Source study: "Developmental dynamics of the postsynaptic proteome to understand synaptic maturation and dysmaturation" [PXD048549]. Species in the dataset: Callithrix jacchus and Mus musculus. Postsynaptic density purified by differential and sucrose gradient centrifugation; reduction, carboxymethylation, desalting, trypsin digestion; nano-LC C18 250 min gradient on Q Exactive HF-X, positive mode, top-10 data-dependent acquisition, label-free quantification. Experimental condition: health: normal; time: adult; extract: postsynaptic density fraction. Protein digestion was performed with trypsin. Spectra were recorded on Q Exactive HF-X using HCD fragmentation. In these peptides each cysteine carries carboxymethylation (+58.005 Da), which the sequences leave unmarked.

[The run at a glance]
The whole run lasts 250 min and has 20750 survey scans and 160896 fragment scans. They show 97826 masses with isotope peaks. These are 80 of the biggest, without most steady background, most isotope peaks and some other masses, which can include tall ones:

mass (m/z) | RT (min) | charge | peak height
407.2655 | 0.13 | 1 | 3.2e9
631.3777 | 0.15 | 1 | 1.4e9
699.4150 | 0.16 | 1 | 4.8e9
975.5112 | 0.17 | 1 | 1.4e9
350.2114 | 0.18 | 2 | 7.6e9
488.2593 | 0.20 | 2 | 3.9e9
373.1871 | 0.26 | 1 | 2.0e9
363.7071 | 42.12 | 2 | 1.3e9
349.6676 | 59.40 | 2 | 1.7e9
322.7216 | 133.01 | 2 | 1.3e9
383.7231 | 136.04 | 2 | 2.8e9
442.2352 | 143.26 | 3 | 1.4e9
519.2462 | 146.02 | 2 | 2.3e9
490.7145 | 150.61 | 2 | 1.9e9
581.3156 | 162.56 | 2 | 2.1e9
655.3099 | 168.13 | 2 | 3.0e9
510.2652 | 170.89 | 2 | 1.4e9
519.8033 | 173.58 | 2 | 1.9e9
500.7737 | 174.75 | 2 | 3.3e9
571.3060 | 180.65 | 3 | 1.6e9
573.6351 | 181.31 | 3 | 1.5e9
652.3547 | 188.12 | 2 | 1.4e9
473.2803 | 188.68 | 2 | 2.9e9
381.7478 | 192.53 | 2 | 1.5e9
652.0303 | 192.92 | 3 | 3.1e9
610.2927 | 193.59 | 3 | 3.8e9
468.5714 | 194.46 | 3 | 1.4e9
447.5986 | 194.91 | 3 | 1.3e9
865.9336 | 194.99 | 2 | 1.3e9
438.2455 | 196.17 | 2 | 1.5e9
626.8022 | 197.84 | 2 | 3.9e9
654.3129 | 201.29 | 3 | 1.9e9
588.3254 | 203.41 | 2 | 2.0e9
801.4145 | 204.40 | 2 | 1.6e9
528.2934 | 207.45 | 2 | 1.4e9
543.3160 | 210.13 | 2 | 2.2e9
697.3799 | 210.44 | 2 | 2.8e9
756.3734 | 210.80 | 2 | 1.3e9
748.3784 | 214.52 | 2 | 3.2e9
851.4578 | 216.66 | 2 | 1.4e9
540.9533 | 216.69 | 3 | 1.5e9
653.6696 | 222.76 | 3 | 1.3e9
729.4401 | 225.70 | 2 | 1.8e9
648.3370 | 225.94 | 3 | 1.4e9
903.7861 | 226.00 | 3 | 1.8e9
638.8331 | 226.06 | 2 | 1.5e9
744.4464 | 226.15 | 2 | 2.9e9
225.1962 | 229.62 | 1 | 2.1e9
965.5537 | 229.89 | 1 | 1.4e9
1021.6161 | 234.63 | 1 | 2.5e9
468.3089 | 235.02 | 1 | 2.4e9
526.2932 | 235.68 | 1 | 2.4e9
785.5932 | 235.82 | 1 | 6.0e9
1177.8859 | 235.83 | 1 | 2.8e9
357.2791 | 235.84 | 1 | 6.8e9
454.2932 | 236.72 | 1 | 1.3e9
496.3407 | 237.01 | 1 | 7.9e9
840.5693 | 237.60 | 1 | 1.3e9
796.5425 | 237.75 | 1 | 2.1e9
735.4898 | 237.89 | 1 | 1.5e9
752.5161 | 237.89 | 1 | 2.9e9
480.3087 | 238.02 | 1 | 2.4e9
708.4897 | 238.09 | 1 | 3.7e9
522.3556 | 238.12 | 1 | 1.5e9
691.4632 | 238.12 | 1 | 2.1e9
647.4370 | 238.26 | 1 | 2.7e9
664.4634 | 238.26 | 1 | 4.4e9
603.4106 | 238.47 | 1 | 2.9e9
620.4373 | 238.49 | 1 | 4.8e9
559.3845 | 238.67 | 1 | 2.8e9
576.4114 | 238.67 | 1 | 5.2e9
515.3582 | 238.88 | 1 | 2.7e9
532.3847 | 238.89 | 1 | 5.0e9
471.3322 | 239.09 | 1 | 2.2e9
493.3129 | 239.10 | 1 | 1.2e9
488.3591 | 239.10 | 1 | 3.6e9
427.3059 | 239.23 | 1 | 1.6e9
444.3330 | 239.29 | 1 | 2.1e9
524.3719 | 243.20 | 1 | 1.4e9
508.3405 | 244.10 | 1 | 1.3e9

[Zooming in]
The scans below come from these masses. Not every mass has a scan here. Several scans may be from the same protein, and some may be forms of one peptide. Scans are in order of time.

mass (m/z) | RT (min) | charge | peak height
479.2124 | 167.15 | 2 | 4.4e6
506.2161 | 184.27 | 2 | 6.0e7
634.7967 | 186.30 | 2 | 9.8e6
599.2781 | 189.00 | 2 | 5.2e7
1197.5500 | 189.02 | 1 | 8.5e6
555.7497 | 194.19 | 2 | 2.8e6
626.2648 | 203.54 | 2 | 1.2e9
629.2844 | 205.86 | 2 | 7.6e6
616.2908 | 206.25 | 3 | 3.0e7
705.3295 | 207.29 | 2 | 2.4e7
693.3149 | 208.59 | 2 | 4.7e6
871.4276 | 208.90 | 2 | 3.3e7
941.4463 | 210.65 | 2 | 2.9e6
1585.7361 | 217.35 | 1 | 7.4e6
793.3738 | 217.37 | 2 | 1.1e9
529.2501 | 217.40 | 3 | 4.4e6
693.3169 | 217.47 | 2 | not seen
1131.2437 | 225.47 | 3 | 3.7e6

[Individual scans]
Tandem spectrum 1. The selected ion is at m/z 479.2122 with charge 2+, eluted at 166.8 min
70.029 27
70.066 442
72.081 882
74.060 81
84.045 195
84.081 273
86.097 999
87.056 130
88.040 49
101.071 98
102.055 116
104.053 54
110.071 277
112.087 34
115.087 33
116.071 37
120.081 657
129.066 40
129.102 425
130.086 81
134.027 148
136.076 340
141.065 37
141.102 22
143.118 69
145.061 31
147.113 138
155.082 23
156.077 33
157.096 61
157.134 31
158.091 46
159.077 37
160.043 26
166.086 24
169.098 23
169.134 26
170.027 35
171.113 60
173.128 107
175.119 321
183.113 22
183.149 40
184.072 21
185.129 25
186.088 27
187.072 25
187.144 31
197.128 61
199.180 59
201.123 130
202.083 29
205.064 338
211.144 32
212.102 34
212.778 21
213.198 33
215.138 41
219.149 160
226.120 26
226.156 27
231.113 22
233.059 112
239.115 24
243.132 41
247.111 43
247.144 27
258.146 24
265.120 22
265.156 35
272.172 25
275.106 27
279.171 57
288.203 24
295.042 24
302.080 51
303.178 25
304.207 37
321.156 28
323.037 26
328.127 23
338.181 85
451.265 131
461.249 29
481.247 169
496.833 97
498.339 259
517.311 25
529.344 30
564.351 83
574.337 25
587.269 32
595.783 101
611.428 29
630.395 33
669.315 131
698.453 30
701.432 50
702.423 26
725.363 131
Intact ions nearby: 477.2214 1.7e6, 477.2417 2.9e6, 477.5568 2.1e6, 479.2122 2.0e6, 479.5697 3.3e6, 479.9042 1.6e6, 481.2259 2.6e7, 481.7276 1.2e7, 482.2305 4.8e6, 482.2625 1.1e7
Peak identities:
175.12  y1 +R
338.18  y2 +Y
451.27  y3 +L
564.35  y4 +L
725.36  y5 +C
233.06  b2 +AC
158.09  y1-NH3
321.16  y2-NH3
205.06  a2
86.10  immonium L/I
112.09  immonium R-NH3
136.08  immonium Y
Putative IDs: {"ACCLLYR": "65%"}

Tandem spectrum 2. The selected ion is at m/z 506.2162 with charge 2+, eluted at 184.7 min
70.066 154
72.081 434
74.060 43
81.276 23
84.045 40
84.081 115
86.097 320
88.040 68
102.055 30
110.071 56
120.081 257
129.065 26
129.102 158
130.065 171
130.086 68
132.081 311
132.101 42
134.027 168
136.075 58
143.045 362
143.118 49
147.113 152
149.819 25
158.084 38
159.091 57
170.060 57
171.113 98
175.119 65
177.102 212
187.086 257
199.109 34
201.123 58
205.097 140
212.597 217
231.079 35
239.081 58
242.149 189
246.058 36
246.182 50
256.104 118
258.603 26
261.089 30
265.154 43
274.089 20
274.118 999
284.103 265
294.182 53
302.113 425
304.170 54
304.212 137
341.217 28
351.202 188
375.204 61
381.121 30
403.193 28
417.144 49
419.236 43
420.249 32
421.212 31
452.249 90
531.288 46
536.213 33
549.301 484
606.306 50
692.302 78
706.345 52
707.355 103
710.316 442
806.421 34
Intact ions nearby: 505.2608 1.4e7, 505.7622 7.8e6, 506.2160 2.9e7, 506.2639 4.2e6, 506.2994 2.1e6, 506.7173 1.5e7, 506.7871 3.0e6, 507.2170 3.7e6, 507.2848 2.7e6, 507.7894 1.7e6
Peak identities:
147.11  y1 +K
294.18  y2 +F
351.20  y3 +G
452.25  y4 +T
549.30  y5 +P
710.32  y6 +C
302.11  b2 +DW
129.10  y1-H2O
130.09  y1-NH3
531.29  y5-H2O
692.30  y6-H2O
284.10  b2-H2O
88.04  a1
274.12  a2
171.11  internal-PT-CO
177.10  internal-GF-CO
199.11  internal-PT
205.10  internal-GF
417.14  internal-CPTG
70.07  immonium P
74.06  immonium T
84.08  immonium K-NH3
120.08  immonium F
159.09  immonium W
Putative IDs: {"DWCPTGFK": "99%"}

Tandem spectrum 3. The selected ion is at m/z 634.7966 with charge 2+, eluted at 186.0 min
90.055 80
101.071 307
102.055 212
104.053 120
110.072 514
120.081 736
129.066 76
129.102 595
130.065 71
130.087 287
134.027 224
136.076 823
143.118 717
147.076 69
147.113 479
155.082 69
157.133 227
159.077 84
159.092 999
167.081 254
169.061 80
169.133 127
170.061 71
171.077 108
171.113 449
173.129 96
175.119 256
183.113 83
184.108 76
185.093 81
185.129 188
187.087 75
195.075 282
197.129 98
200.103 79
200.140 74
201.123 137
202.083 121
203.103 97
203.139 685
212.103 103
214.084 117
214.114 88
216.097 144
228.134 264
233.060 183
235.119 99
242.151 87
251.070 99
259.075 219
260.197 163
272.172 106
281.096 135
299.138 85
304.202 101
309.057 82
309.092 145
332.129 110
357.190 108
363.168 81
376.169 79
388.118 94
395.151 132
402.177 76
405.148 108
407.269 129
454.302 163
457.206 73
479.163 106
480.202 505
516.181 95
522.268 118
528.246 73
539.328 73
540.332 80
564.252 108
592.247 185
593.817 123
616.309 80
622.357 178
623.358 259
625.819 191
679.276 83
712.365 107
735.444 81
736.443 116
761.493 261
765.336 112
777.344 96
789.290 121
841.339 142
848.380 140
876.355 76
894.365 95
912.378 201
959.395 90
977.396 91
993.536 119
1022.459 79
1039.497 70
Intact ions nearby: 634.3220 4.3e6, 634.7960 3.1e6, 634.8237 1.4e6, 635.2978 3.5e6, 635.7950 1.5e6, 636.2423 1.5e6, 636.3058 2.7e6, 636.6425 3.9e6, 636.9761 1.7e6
Peak identities:
90.06  y1 +A
203.14  y2 +I
171.11  b2 +AV
332.13  b3 +C
479.16  b4 +M(+15.99)
592.25  b5 +L
679.28  b6 +S
894.37  b8 +NT
185.13  y2-H2O
528.25  b5-CH4SO
876.36  b8-H2O
977.40  b9-H2O
143.12  a2
564.25  a5
104.05  immonium M
Putative IDs: {"AVCM(+15.99)LSNTTAIA": "90%"}

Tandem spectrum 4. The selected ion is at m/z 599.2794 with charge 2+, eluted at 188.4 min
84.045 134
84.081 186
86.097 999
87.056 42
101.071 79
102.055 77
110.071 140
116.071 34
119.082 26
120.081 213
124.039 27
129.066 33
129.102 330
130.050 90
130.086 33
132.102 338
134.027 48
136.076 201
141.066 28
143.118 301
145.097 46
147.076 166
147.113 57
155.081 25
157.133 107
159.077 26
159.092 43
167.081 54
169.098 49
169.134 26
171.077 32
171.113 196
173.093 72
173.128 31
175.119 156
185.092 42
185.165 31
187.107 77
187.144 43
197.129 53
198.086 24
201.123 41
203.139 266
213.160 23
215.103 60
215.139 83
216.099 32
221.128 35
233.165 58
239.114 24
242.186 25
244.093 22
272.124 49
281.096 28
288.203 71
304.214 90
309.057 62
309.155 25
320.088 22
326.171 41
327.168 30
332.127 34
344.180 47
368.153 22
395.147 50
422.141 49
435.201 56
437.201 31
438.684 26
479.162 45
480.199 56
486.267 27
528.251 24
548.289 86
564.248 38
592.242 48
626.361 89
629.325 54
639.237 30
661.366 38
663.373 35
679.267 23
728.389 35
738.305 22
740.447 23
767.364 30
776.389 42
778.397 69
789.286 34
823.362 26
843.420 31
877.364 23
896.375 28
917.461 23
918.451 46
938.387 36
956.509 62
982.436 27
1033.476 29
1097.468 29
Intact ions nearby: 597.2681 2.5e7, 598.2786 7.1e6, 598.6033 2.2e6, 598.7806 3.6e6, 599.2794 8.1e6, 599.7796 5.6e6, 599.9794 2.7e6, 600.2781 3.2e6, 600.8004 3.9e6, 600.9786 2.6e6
Compared with scan 3, this peptide measures about 71.03 Da lighter. Recurring here: scan 3's b2, b3, b4 and b5. Shifted by that mass: that scan's y2 to 132.10 (y1 here).
Peak identities:
132.10  y1 +I
203.14  y2 +A
171.11  b2 +AV
332.13  b3 +C
479.16  b4 +M(+15.99)
592.24  b5 +L
528.25  b5-CH4SO
143.12  a2
564.25  a5
422.14  internal-CM(+15.99)L
86.10  immonium L/I
87.06  immonium N
Putative IDs: {"AVCM(+15.99)LSNTTAI": "99%"}

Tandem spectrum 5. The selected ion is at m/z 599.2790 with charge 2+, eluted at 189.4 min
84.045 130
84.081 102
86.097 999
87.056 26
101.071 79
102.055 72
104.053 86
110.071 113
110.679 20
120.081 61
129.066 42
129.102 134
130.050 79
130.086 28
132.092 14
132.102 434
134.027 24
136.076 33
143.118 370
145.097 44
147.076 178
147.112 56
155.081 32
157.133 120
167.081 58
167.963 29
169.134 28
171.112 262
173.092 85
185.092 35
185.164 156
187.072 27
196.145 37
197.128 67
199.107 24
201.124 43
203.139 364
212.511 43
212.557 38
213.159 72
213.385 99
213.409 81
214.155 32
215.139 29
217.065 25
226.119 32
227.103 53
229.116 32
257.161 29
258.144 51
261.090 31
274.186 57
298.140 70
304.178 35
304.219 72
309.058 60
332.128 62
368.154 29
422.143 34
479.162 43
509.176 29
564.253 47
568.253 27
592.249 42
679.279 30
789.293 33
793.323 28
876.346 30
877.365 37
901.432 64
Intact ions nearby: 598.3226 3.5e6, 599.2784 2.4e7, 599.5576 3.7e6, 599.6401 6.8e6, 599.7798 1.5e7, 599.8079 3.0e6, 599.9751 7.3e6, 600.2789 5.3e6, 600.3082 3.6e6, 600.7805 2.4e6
The same precursor as scan 4. The peaks in common include scan 4's b2, b3, b4, b5, y1 and y2.
Peak identities:
132.10  y1 +I
203.14  y2 +A
171.11  b2 +AV
332.13  b3 +C
479.16  b4 +M(+15.99)
592.25  b5 +L
679.28  b6 +S
793.32  b7 +N
143.12  a2
564.25  a5
145.10  internal-TA-CO
155.08  internal-TA-H2O
173.09  internal-TA
201.12  internal-LS
261.09  internal-VC
309.06  internal-CM(+15.99)
422.14  internal-CM(+15.99)L
509.18  internal-CM(+15.99)LS
86.10  immonium L/I
87.06  immonium N
104.05  immonium M
Putative IDs: {"AVCM(+15.99)LSNTTAI": "99%"}

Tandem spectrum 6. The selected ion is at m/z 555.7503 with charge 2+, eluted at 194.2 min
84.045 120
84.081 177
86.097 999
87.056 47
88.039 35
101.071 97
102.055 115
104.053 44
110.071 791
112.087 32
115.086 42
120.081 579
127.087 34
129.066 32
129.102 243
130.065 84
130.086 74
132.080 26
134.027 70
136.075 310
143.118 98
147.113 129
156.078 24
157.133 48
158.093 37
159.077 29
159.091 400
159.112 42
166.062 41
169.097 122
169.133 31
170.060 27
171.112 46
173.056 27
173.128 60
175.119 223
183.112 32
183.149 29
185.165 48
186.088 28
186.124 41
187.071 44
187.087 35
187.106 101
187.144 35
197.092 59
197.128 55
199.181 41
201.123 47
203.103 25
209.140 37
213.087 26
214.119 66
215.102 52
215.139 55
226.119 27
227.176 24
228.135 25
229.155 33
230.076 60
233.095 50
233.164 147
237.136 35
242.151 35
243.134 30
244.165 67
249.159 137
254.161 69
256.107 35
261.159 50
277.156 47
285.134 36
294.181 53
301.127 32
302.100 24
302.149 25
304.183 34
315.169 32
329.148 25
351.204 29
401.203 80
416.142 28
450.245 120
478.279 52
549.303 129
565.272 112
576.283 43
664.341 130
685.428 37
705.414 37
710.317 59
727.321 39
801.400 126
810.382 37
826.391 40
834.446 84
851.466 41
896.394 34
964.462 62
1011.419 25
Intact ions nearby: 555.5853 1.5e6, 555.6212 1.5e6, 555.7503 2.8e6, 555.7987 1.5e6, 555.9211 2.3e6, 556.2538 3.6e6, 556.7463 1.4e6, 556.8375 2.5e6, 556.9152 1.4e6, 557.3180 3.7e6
Against scan 2, the neutral mass is about 99.07 Da heavier. The peaks in common include scan 2's y1, y2, y3, y5 and y6.
Peak identities:
147.11  y1 +K
294.18  y2 +F
351.20  y3 +G
549.30  y5 +PT
710.32  y6 +C
896.39  y7 +W
1011.42  y8 +D
215.10  b2 +VD
129.10  y1-H2O
130.09  y1-NH3
277.16  y2-NH3
197.09  b2-H2O
187.11  a2
84.08  immonium K-NH3
88.04  immonium D
120.08  immonium F
159.09  immonium W
Putative IDs: {"VDWCPTGFK": "95%"}

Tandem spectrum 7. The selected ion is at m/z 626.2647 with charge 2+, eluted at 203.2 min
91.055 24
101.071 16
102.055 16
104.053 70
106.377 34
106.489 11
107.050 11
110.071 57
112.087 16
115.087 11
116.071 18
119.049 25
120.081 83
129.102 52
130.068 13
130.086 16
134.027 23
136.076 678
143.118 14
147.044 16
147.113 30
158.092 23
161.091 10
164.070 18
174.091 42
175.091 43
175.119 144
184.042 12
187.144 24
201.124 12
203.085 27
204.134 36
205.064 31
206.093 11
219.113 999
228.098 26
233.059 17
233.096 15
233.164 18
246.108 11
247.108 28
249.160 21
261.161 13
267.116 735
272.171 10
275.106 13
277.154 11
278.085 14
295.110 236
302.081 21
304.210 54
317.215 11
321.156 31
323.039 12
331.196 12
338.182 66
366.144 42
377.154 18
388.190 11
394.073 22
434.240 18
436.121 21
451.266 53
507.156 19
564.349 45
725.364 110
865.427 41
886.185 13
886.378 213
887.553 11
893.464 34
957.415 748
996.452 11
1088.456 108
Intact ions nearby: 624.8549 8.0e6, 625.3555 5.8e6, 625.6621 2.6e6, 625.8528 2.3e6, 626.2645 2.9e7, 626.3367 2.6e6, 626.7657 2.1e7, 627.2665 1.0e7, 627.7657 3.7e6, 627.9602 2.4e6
Peak identities:
175.12  y1 +R
338.18  y2 +Y
451.27  y3 +L
564.35  y4 +L
725.36  y5 +C
886.38  y6 +C
957.42  y7 +A
1088.46  y8 +M
295.11  b2 +YM
366.14  b3 +A
158.09  y1-NH3
321.16  y2-NH3
434.24  y3-NH3
267.12  a2
175.09  internal-MA-CO
203.09  internal-MA
205.06  internal-AC-CO
233.06  internal-AC
247.11  internal-CL-CO
249.16  internal-LY-CO
275.11  internal-CL
277.15  internal-LY
323.04  internal-CC
388.19  internal-CLL
394.07  internal-ACC
436.12  internal-CCL
507.16  internal-ACCL
104.05  immonium M
112.09  immonium R-NH3
136.08  immonium Y
Putative IDs: {"YMACCLLYR": "99%"}

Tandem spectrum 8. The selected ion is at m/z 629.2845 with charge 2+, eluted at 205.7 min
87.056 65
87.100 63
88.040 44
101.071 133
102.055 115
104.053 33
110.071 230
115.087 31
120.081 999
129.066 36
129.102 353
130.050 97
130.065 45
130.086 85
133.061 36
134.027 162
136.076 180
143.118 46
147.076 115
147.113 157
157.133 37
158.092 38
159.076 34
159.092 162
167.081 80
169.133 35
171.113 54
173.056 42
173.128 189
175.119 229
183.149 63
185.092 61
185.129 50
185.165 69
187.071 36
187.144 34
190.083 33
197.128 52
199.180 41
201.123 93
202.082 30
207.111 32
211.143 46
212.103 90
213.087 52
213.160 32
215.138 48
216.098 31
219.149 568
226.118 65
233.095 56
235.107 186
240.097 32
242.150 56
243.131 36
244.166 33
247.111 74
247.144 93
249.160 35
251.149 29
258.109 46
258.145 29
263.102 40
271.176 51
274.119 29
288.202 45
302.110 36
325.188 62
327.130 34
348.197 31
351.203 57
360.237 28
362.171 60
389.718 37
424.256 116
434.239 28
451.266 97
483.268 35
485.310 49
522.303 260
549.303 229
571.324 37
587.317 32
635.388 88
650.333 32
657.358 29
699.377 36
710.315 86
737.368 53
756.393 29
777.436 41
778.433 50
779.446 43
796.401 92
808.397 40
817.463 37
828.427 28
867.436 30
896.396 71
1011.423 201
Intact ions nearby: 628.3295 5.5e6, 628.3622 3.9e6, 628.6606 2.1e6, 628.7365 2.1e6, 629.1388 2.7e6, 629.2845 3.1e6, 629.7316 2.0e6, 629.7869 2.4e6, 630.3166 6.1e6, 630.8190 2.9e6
Relative to scan 6, this peptide measures about 147.07 Da heavier. Recurring here: scan 6's y1, y3, y5, y6, y7 and y8. Moved by the same mass: scan 6's b2 to 362.17 (b3 here).
Peak identities:
147.11  y1 +K
351.20  y3 +GF
549.30  y5 +PT
710.32  y6 +C
896.40  y7 +W
1011.42  y8 +D
247.14  b2 +FV
362.17  b3 +D
129.10  y1-H2O
130.09  y1-NH3
434.24  y4-H2O
219.15  a2
88.04  immonium D
120.08  immonium F
159.09  immonium W
Putative IDs: {"FVDWCPTGFK": "99%"}

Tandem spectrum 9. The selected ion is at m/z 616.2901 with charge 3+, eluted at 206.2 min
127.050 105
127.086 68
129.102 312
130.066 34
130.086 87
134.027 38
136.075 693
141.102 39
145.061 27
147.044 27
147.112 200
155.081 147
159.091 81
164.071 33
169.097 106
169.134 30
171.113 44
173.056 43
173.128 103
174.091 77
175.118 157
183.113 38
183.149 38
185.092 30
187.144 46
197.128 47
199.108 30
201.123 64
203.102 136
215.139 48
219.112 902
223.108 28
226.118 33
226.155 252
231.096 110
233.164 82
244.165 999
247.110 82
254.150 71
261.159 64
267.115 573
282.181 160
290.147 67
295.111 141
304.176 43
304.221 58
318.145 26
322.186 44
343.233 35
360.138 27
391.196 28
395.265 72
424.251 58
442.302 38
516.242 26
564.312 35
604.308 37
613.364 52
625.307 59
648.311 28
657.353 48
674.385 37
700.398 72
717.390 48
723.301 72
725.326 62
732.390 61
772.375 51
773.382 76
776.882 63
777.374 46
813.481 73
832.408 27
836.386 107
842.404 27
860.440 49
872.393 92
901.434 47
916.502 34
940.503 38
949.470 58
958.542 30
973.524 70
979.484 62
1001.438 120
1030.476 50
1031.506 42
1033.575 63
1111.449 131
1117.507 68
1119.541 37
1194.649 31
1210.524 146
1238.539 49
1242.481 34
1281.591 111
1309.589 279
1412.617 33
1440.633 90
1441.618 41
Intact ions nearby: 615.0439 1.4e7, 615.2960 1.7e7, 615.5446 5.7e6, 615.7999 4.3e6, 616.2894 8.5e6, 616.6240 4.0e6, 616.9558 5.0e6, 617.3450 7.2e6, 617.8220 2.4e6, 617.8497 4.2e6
Peak identities:
147.11  y1 +K
244.17  y2 +P
343.23  y3 +V
442.30  y4 +V
776.88  y13^2+
842.40  y14^2+ +M
295.11  b2 +YM
129.10  y1-H2O
130.09  y1-NH3
226.16  y2-H2O
267.12  a2
136.08  immonium Y
Putative IDs: {"YMACCLLYRGDVVPK": "90%"}
Probably co-isolated: TEEFCEIFR, 2+, precursor 616.27. Ions: y1 175.12, b2 231.10, y2 322.19, b3 360.14, y4 564.31, y5 725.33, y6 872.39, y7 1001.44

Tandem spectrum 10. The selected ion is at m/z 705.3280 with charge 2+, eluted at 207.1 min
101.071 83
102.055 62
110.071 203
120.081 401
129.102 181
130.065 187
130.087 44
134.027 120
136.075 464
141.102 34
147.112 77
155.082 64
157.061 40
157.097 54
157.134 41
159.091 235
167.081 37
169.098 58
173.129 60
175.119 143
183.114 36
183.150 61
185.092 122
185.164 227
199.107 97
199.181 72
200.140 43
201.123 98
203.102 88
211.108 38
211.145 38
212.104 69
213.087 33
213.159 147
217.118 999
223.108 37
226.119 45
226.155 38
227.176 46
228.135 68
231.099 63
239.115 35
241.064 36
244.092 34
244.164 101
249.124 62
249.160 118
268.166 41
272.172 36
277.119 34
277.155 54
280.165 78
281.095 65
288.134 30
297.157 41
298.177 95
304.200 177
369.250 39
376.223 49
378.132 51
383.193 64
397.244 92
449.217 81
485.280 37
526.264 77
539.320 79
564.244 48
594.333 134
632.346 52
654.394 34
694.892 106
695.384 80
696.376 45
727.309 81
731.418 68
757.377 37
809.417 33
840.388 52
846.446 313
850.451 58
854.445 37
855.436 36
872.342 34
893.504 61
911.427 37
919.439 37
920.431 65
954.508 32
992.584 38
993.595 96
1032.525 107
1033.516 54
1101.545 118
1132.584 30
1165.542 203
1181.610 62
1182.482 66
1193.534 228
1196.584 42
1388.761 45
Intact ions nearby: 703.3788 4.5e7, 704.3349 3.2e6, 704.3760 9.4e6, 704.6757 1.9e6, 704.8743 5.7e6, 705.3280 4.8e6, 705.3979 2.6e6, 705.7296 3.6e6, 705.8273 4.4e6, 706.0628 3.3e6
Peak identities:
217.12  y2 +PT
378.13  y3 +C
485.28  b4
632.35  b5 +F
731.42  b6 +V
846.45  b7 +D
1032.53  b8 +W
1193.53  b9 +C
102.06  y1-H2O
199.11  y2-H2O
1165.54  a9
101.07  immonium Q
120.08  immonium F
159.09  immonium W
Putative IDs: {"RSIQFVDWCPT": "99%"}

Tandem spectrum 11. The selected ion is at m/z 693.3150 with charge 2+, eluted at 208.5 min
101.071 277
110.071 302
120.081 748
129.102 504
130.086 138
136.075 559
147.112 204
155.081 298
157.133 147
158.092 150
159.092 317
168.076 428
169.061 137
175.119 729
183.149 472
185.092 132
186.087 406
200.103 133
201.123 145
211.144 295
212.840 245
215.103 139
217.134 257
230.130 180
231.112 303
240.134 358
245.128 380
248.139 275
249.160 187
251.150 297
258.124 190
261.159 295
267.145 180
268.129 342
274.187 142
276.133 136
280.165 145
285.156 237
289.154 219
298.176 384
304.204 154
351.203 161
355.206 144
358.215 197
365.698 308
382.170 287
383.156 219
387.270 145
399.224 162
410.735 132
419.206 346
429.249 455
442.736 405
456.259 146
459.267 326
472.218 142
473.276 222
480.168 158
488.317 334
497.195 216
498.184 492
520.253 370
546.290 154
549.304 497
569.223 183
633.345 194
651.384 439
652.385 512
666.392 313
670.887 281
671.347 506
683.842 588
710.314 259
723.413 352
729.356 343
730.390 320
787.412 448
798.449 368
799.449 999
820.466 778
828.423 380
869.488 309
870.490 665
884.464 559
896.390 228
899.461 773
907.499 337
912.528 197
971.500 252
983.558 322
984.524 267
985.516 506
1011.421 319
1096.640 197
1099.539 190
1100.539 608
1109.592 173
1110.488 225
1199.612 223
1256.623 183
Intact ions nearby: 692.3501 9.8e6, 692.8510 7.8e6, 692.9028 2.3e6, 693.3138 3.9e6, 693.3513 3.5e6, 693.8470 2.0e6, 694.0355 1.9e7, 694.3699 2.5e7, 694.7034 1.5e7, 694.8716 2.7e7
Compared with scan 8, the neutral mass is about 128.06 Da heavier. Recurring here: that scan's y1, y3, y5, y6, y7 and y8.
Peak identities:
147.11  y1 +K
351.20  y3 +GF
549.30  y5 +PT
710.31  y6 +C
896.39  y7 +W
1011.42  y8 +D
1110.49  y9 +V
276.13  b2 +QF
129.10  y1-H2O
130.09  y1-NH3
258.12  b2-H2O
472.22  b4-H2O
101.07  a1
248.14  a2
120.08  immonium F
159.09  immonium W
Putative IDs: {"QFVDWCPTGFK": "90%"}

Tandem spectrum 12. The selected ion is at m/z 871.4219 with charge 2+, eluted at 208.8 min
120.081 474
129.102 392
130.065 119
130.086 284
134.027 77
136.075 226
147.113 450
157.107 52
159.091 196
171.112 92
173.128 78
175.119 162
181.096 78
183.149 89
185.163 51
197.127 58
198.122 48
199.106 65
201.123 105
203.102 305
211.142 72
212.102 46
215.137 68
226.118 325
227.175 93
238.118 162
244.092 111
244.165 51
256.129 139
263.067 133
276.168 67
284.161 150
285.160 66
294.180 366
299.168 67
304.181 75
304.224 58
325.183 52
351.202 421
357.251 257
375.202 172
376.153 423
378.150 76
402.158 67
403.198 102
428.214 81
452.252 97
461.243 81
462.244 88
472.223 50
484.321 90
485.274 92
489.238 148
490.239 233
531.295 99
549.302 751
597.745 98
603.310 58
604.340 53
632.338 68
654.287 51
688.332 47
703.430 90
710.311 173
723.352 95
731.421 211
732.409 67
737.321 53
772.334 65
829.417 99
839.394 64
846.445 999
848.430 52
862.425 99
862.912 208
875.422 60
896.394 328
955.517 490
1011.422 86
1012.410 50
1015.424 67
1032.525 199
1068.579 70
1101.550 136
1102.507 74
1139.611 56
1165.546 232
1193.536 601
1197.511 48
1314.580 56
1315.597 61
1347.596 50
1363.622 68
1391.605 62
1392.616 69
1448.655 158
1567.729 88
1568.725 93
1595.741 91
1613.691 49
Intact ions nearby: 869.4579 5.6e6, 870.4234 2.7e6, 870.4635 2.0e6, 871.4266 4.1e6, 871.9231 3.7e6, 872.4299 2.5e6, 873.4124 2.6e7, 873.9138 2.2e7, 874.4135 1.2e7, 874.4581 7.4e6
Compared with scan 10, the neutral mass is about 332.19 Da heavier. The peaks in common include scan 10's b6, b7, b8 and b9. Shifted by that mass: that scan's y2 to 549.30 (y5 here), y3 to 710.31 (y6 here).
Peak identities:
147.11  y1 +K
294.18  y2 +F
351.20  y3 +G
452.25  y4 +T
549.30  y5 +P
710.31  y6 +C
896.39  y7 +W
1011.42  y8 +D
731.42  b6
846.45  b7 +D
1032.53  b8 +W
1193.54  b9 +C
1448.66  b12 +PTG
1595.74  b13 +F
129.10  y1-H2O
130.09  y1-NH3
276.17  y2-H2O
531.30  y5-H2O
1567.73  y13-H2O
829.42  b7-NH3
1165.55  a9
862.91  prec-NH3^2+
171.11  internal-PT-CO
173.13  internal-SI-CO
181.10  internal-PT-H2O
199.11  internal-PT
201.12  internal-SI
238.12  internal-PTG-H2O
256.13  internal-PTG
375.20  internal-QFV
403.20  internal-PTGF
120.08  immonium F
159.09  immonium W
1568.73  y13-H2O iso1
Putative IDs: {"RSIQFVDWCPTGFK": "99%"}

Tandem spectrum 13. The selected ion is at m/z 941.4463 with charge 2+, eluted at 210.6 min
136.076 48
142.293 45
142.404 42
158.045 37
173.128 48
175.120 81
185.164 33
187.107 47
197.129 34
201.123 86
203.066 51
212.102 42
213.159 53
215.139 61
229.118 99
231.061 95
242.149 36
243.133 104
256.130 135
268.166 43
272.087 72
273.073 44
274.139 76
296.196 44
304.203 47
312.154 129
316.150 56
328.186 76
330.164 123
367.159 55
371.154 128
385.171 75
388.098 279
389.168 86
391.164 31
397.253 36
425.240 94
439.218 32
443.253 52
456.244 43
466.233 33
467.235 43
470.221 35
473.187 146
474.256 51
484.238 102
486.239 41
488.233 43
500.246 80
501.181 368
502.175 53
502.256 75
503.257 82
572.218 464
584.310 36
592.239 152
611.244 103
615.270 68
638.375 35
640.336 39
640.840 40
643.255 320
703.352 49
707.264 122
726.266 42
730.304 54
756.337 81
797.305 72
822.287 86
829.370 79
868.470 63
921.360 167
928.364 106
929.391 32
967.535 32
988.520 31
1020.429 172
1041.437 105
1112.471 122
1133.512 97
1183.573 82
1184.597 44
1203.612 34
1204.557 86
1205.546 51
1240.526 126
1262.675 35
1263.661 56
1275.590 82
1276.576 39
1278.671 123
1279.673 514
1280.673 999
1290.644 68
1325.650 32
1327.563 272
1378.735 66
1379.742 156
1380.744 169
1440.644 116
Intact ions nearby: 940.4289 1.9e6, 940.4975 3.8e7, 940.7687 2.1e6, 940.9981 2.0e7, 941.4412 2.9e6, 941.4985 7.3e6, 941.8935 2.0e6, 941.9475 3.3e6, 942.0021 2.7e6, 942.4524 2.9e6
Peak identities:
175.12  y1 +R
703.35  y6
988.52  y9 +TAI
1203.61  y11 +NT
1290.64  y12 +S
Putative IDs: {"AVCM(+15.99)LSNTTAIAEAWAR": "90%"}

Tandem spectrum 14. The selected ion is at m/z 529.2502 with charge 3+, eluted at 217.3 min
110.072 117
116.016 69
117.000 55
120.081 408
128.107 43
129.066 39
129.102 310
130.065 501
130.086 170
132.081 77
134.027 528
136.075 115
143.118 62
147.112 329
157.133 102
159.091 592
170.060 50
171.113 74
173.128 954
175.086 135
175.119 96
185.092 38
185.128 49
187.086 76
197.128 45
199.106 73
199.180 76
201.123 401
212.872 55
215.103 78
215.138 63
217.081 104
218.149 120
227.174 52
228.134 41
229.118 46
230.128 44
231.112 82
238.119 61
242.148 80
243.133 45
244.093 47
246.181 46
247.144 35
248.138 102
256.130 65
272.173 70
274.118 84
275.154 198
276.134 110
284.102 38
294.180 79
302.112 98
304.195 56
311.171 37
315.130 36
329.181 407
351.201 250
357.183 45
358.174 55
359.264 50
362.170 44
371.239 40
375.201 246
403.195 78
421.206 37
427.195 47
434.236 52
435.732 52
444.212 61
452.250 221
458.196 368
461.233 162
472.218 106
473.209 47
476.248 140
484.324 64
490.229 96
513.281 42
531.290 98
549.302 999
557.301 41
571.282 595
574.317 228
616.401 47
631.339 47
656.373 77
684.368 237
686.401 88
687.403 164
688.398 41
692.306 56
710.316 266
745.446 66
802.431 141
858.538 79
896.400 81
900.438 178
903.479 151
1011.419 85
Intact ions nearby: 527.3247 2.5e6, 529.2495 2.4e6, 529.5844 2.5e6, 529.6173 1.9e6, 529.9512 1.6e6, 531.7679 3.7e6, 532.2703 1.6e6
Against scan 12, the neutral mass is about 156.10 Da lighter. Shared peaks include scan 12's y1, y2, y3, y4, y5, y6, y7 and y8.
Peak identities:
147.11  y1 +K
294.18  y2 +F
351.20  y3 +G
452.25  y4 +T
549.30  y5 +P
275.15  y5^2+
710.32  y6 +C
896.40  y7 +W
1011.42  y8 +D
201.12  b2 +SI
329.18  b3 +Q
476.25  b4 +F
129.10  y1-H2O
130.09  y1-NH3
434.24  y4-H2O
531.29  y5-H2O
692.31  y6-H2O
311.17  b3-H2O
557.30  b5-H2O
173.13  a2
171.11  internal-PT-CO
199.11  internal-PT
215.10  internal-VD
238.12  internal-PTG-H2O
242.15  internal-IQ
247.14  internal-FV
248.14  internal-QF-CO
256.13  internal-PTG
274.12  internal-DW-CO
276.13  internal-QF
302.11  internal-DW
362.17  internal-FVD
375.20  internal-QFV
403.20  internal-PTGF
490.23  internal-QFVD
120.08  immonium F
159.09  immonium W
Putative IDs: {"SIQFVDWCPTGFK": "99%"}

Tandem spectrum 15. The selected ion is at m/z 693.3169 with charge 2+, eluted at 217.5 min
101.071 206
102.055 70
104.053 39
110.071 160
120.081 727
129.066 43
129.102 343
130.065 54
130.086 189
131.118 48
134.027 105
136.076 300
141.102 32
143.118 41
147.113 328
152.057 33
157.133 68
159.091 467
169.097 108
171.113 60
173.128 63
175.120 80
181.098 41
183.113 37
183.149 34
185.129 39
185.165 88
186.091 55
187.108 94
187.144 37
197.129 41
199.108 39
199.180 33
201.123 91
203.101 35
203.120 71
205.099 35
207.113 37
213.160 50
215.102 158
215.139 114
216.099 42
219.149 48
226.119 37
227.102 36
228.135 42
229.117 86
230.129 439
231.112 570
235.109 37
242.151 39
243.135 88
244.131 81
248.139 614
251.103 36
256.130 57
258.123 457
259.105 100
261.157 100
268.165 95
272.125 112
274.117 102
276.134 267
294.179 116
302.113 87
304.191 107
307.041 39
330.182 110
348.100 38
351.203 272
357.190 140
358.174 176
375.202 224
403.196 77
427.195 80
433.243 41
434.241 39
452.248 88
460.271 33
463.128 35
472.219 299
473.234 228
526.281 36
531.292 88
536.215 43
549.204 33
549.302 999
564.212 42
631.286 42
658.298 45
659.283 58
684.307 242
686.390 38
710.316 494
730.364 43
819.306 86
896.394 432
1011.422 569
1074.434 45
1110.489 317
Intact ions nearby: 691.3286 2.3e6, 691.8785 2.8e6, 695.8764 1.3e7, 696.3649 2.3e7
The same precursor as scan 11, but 9 min later. The peaks in common include that scan's b2, y1, y3, y5, y6, y7, y8 and y9.
Peak identities:
147.11  y1 +K
294.18  y2 +F
351.20  y3 +G
452.25  y4 +T
549.30  y5 +P
710.32  y6 +C
896.39  y7 +W
1011.42  y8 +D
1110.49  y9 +V
276.13  b2 +QF
375.20  b3 +V
129.10  y1-H2O
130.09  y1-NH3
434.24  y4-H2O
531.29  y5-H2O
258.12  b2-H2O
259.11  b2-NH3
357.19  b3-H2O
358.17  b3-NH3
472.22  b4-H2O
658.30  b5-H2O
659.28  b5-NH3
819.31  b6-H2O
1074.43  b9-H2O
101.07  a1
248.14  a2
684.31  prec-H2O^2+
171.11  internal-PT-CO
181.10  internal-PT-H2O
187.11  internal-VD-CO
199.11  internal-PT
205.10  internal-GF
215.10  internal-VD
256.13  internal-PTG
274.12  internal-DW-CO
302.11  internal-DW
348.10  internal-WC
403.20  internal-PTGF
463.13  internal-DWC
120.08  immonium F
159.09  immonium W
Putative IDs: {"QFVDWCPTGFK": "99%"}

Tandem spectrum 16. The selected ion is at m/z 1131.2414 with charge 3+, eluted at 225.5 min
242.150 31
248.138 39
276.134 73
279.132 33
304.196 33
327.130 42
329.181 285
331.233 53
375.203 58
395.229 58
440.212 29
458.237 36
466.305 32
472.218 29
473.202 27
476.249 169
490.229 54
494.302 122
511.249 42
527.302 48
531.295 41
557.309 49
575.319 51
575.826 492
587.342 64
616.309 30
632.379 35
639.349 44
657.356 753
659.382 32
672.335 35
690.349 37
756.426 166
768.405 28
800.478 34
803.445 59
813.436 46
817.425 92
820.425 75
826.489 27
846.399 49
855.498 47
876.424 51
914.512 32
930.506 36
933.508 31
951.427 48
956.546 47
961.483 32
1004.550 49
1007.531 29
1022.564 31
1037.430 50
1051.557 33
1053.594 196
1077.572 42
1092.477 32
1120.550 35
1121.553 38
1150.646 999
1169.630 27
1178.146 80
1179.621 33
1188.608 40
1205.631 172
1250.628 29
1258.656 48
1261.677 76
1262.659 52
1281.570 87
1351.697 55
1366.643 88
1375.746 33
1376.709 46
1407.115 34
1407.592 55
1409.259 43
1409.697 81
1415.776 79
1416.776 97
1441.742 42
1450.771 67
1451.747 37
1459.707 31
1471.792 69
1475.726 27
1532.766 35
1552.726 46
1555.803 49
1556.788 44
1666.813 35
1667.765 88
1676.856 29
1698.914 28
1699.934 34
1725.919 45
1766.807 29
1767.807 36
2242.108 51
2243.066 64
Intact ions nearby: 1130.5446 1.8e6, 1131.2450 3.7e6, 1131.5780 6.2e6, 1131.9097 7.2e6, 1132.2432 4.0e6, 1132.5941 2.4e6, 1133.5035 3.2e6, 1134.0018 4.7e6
Relative to scan 14, this peptide measures about 1805.97 Da heavier. Shared peaks include that scan's b3 and b4. Moved by the same mass, divided by the ion's charge: scan 14's y5^2+ to 1178.15 (y23^2+ here).
Peak identities:
331.23  y3 +LAK
657.36  y7
756.43  y8 +V
855.50  y9 +V
956.55  y10 +T
1053.59  y11 +P
527.30  y11^2+
1150.65  y12 +P
575.83  y12^2+
1441.74  y14 +YQ
1555.80  y15 +N
1725.92  y17 +GI
1178.15  y23^2+
1258.66  y24^2+ +C
1351.70  y25^2+ +W
329.18  b3 +SIQ
476.25  b4 +F
575.32  b5 +V
690.35  b6 +D
876.42  b7 +W
1037.43  b8 +C
1666.81  b14
2242.11  b19
1121.55  b19^2+
639.35  y7-H2O
1261.68  y13-NH3
1169.63  y23-NH3^2+
458.24  b4-H2O
557.31  b5-H2O
672.34  b6-H2O
242.15  internal-IQ
248.14  internal-QF-CO
276.13  internal-QF
327.13  internal-PGGD
375.20  internal-QFV
395.23  internal-PPTV
440.21  internal-PGGDL
490.23  internal-QFVD
511.25  internal-PGGDLA
531.30  internal-PTGFK
Putative IDs: {"SIQFVDWCPTGFKVGINYQPPTVVPGGDLAK": "99%"}

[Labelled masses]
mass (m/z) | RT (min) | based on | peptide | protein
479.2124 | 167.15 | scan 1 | ACCLLYR (uncertain) | Tuba1b (or a close relative), if the peptide is right
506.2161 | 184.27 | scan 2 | DWCPTGFK | Tuba1b (or a close relative)
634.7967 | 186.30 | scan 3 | AVCM(+15.99)LSNTTAIA | Tuba1b (or a close relative)
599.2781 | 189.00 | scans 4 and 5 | AVCM(+15.99)LSNTTAI | Tuba1b (or a close relative)
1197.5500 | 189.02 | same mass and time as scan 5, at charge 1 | AVCM(+15.99)LSNTTAI | Tuba1b (or a close relative)
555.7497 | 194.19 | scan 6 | VDWCPTGFK | Tuba1b (or a close relative)
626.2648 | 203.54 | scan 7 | YMACCLLYR | Tuba1b (or a close relative)
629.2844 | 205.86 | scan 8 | FVDWCPTGFK | Tuba1b (or a close relative)
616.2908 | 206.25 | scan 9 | YMACCLLYRGDVVPK | Tuba1b (or a close relative)
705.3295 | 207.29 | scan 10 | RSIQFVDWCPT | Tuba1b (or a close relative)
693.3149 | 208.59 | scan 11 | QFVDWCPTGFK | Tuba1b (or a close relative)
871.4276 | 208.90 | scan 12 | RSIQFVDWCPTGFK | Tuba1b (or a close relative)
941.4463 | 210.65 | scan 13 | AVCM(+15.99)LSNTTAIAEAWAR | Tuba1b (or a close relative)
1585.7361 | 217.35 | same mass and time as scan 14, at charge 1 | SIQFVDWCPTGFK | Tuba1b (or a close relative)
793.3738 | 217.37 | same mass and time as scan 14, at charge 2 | SIQFVDWCPTGFK | Tuba1b (or a close relative)
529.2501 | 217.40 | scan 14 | SIQFVDWCPTGFK | Tuba1b (or a close relative)
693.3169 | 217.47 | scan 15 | QFVDWCPTGFK | Tuba1b (or a close relative)
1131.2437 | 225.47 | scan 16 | SIQFVDWCPTGFKVGINYQPPTVVPGGDLAK | Tuba1b (or a close relative)

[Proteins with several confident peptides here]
- Scans 2, 3, 4, 5, 6, 7, 8, 9, 10, 11, 12, 13, 14, 15 and 16: 13 peptides of Tubulin alpha-1B chain (Tuba1b, P05213, Mus musculus). These scans cover residues 312-326, 339-370 and 374-390 of its 451 residues. Each could also come from a close relative. Scan 1 may belong here too.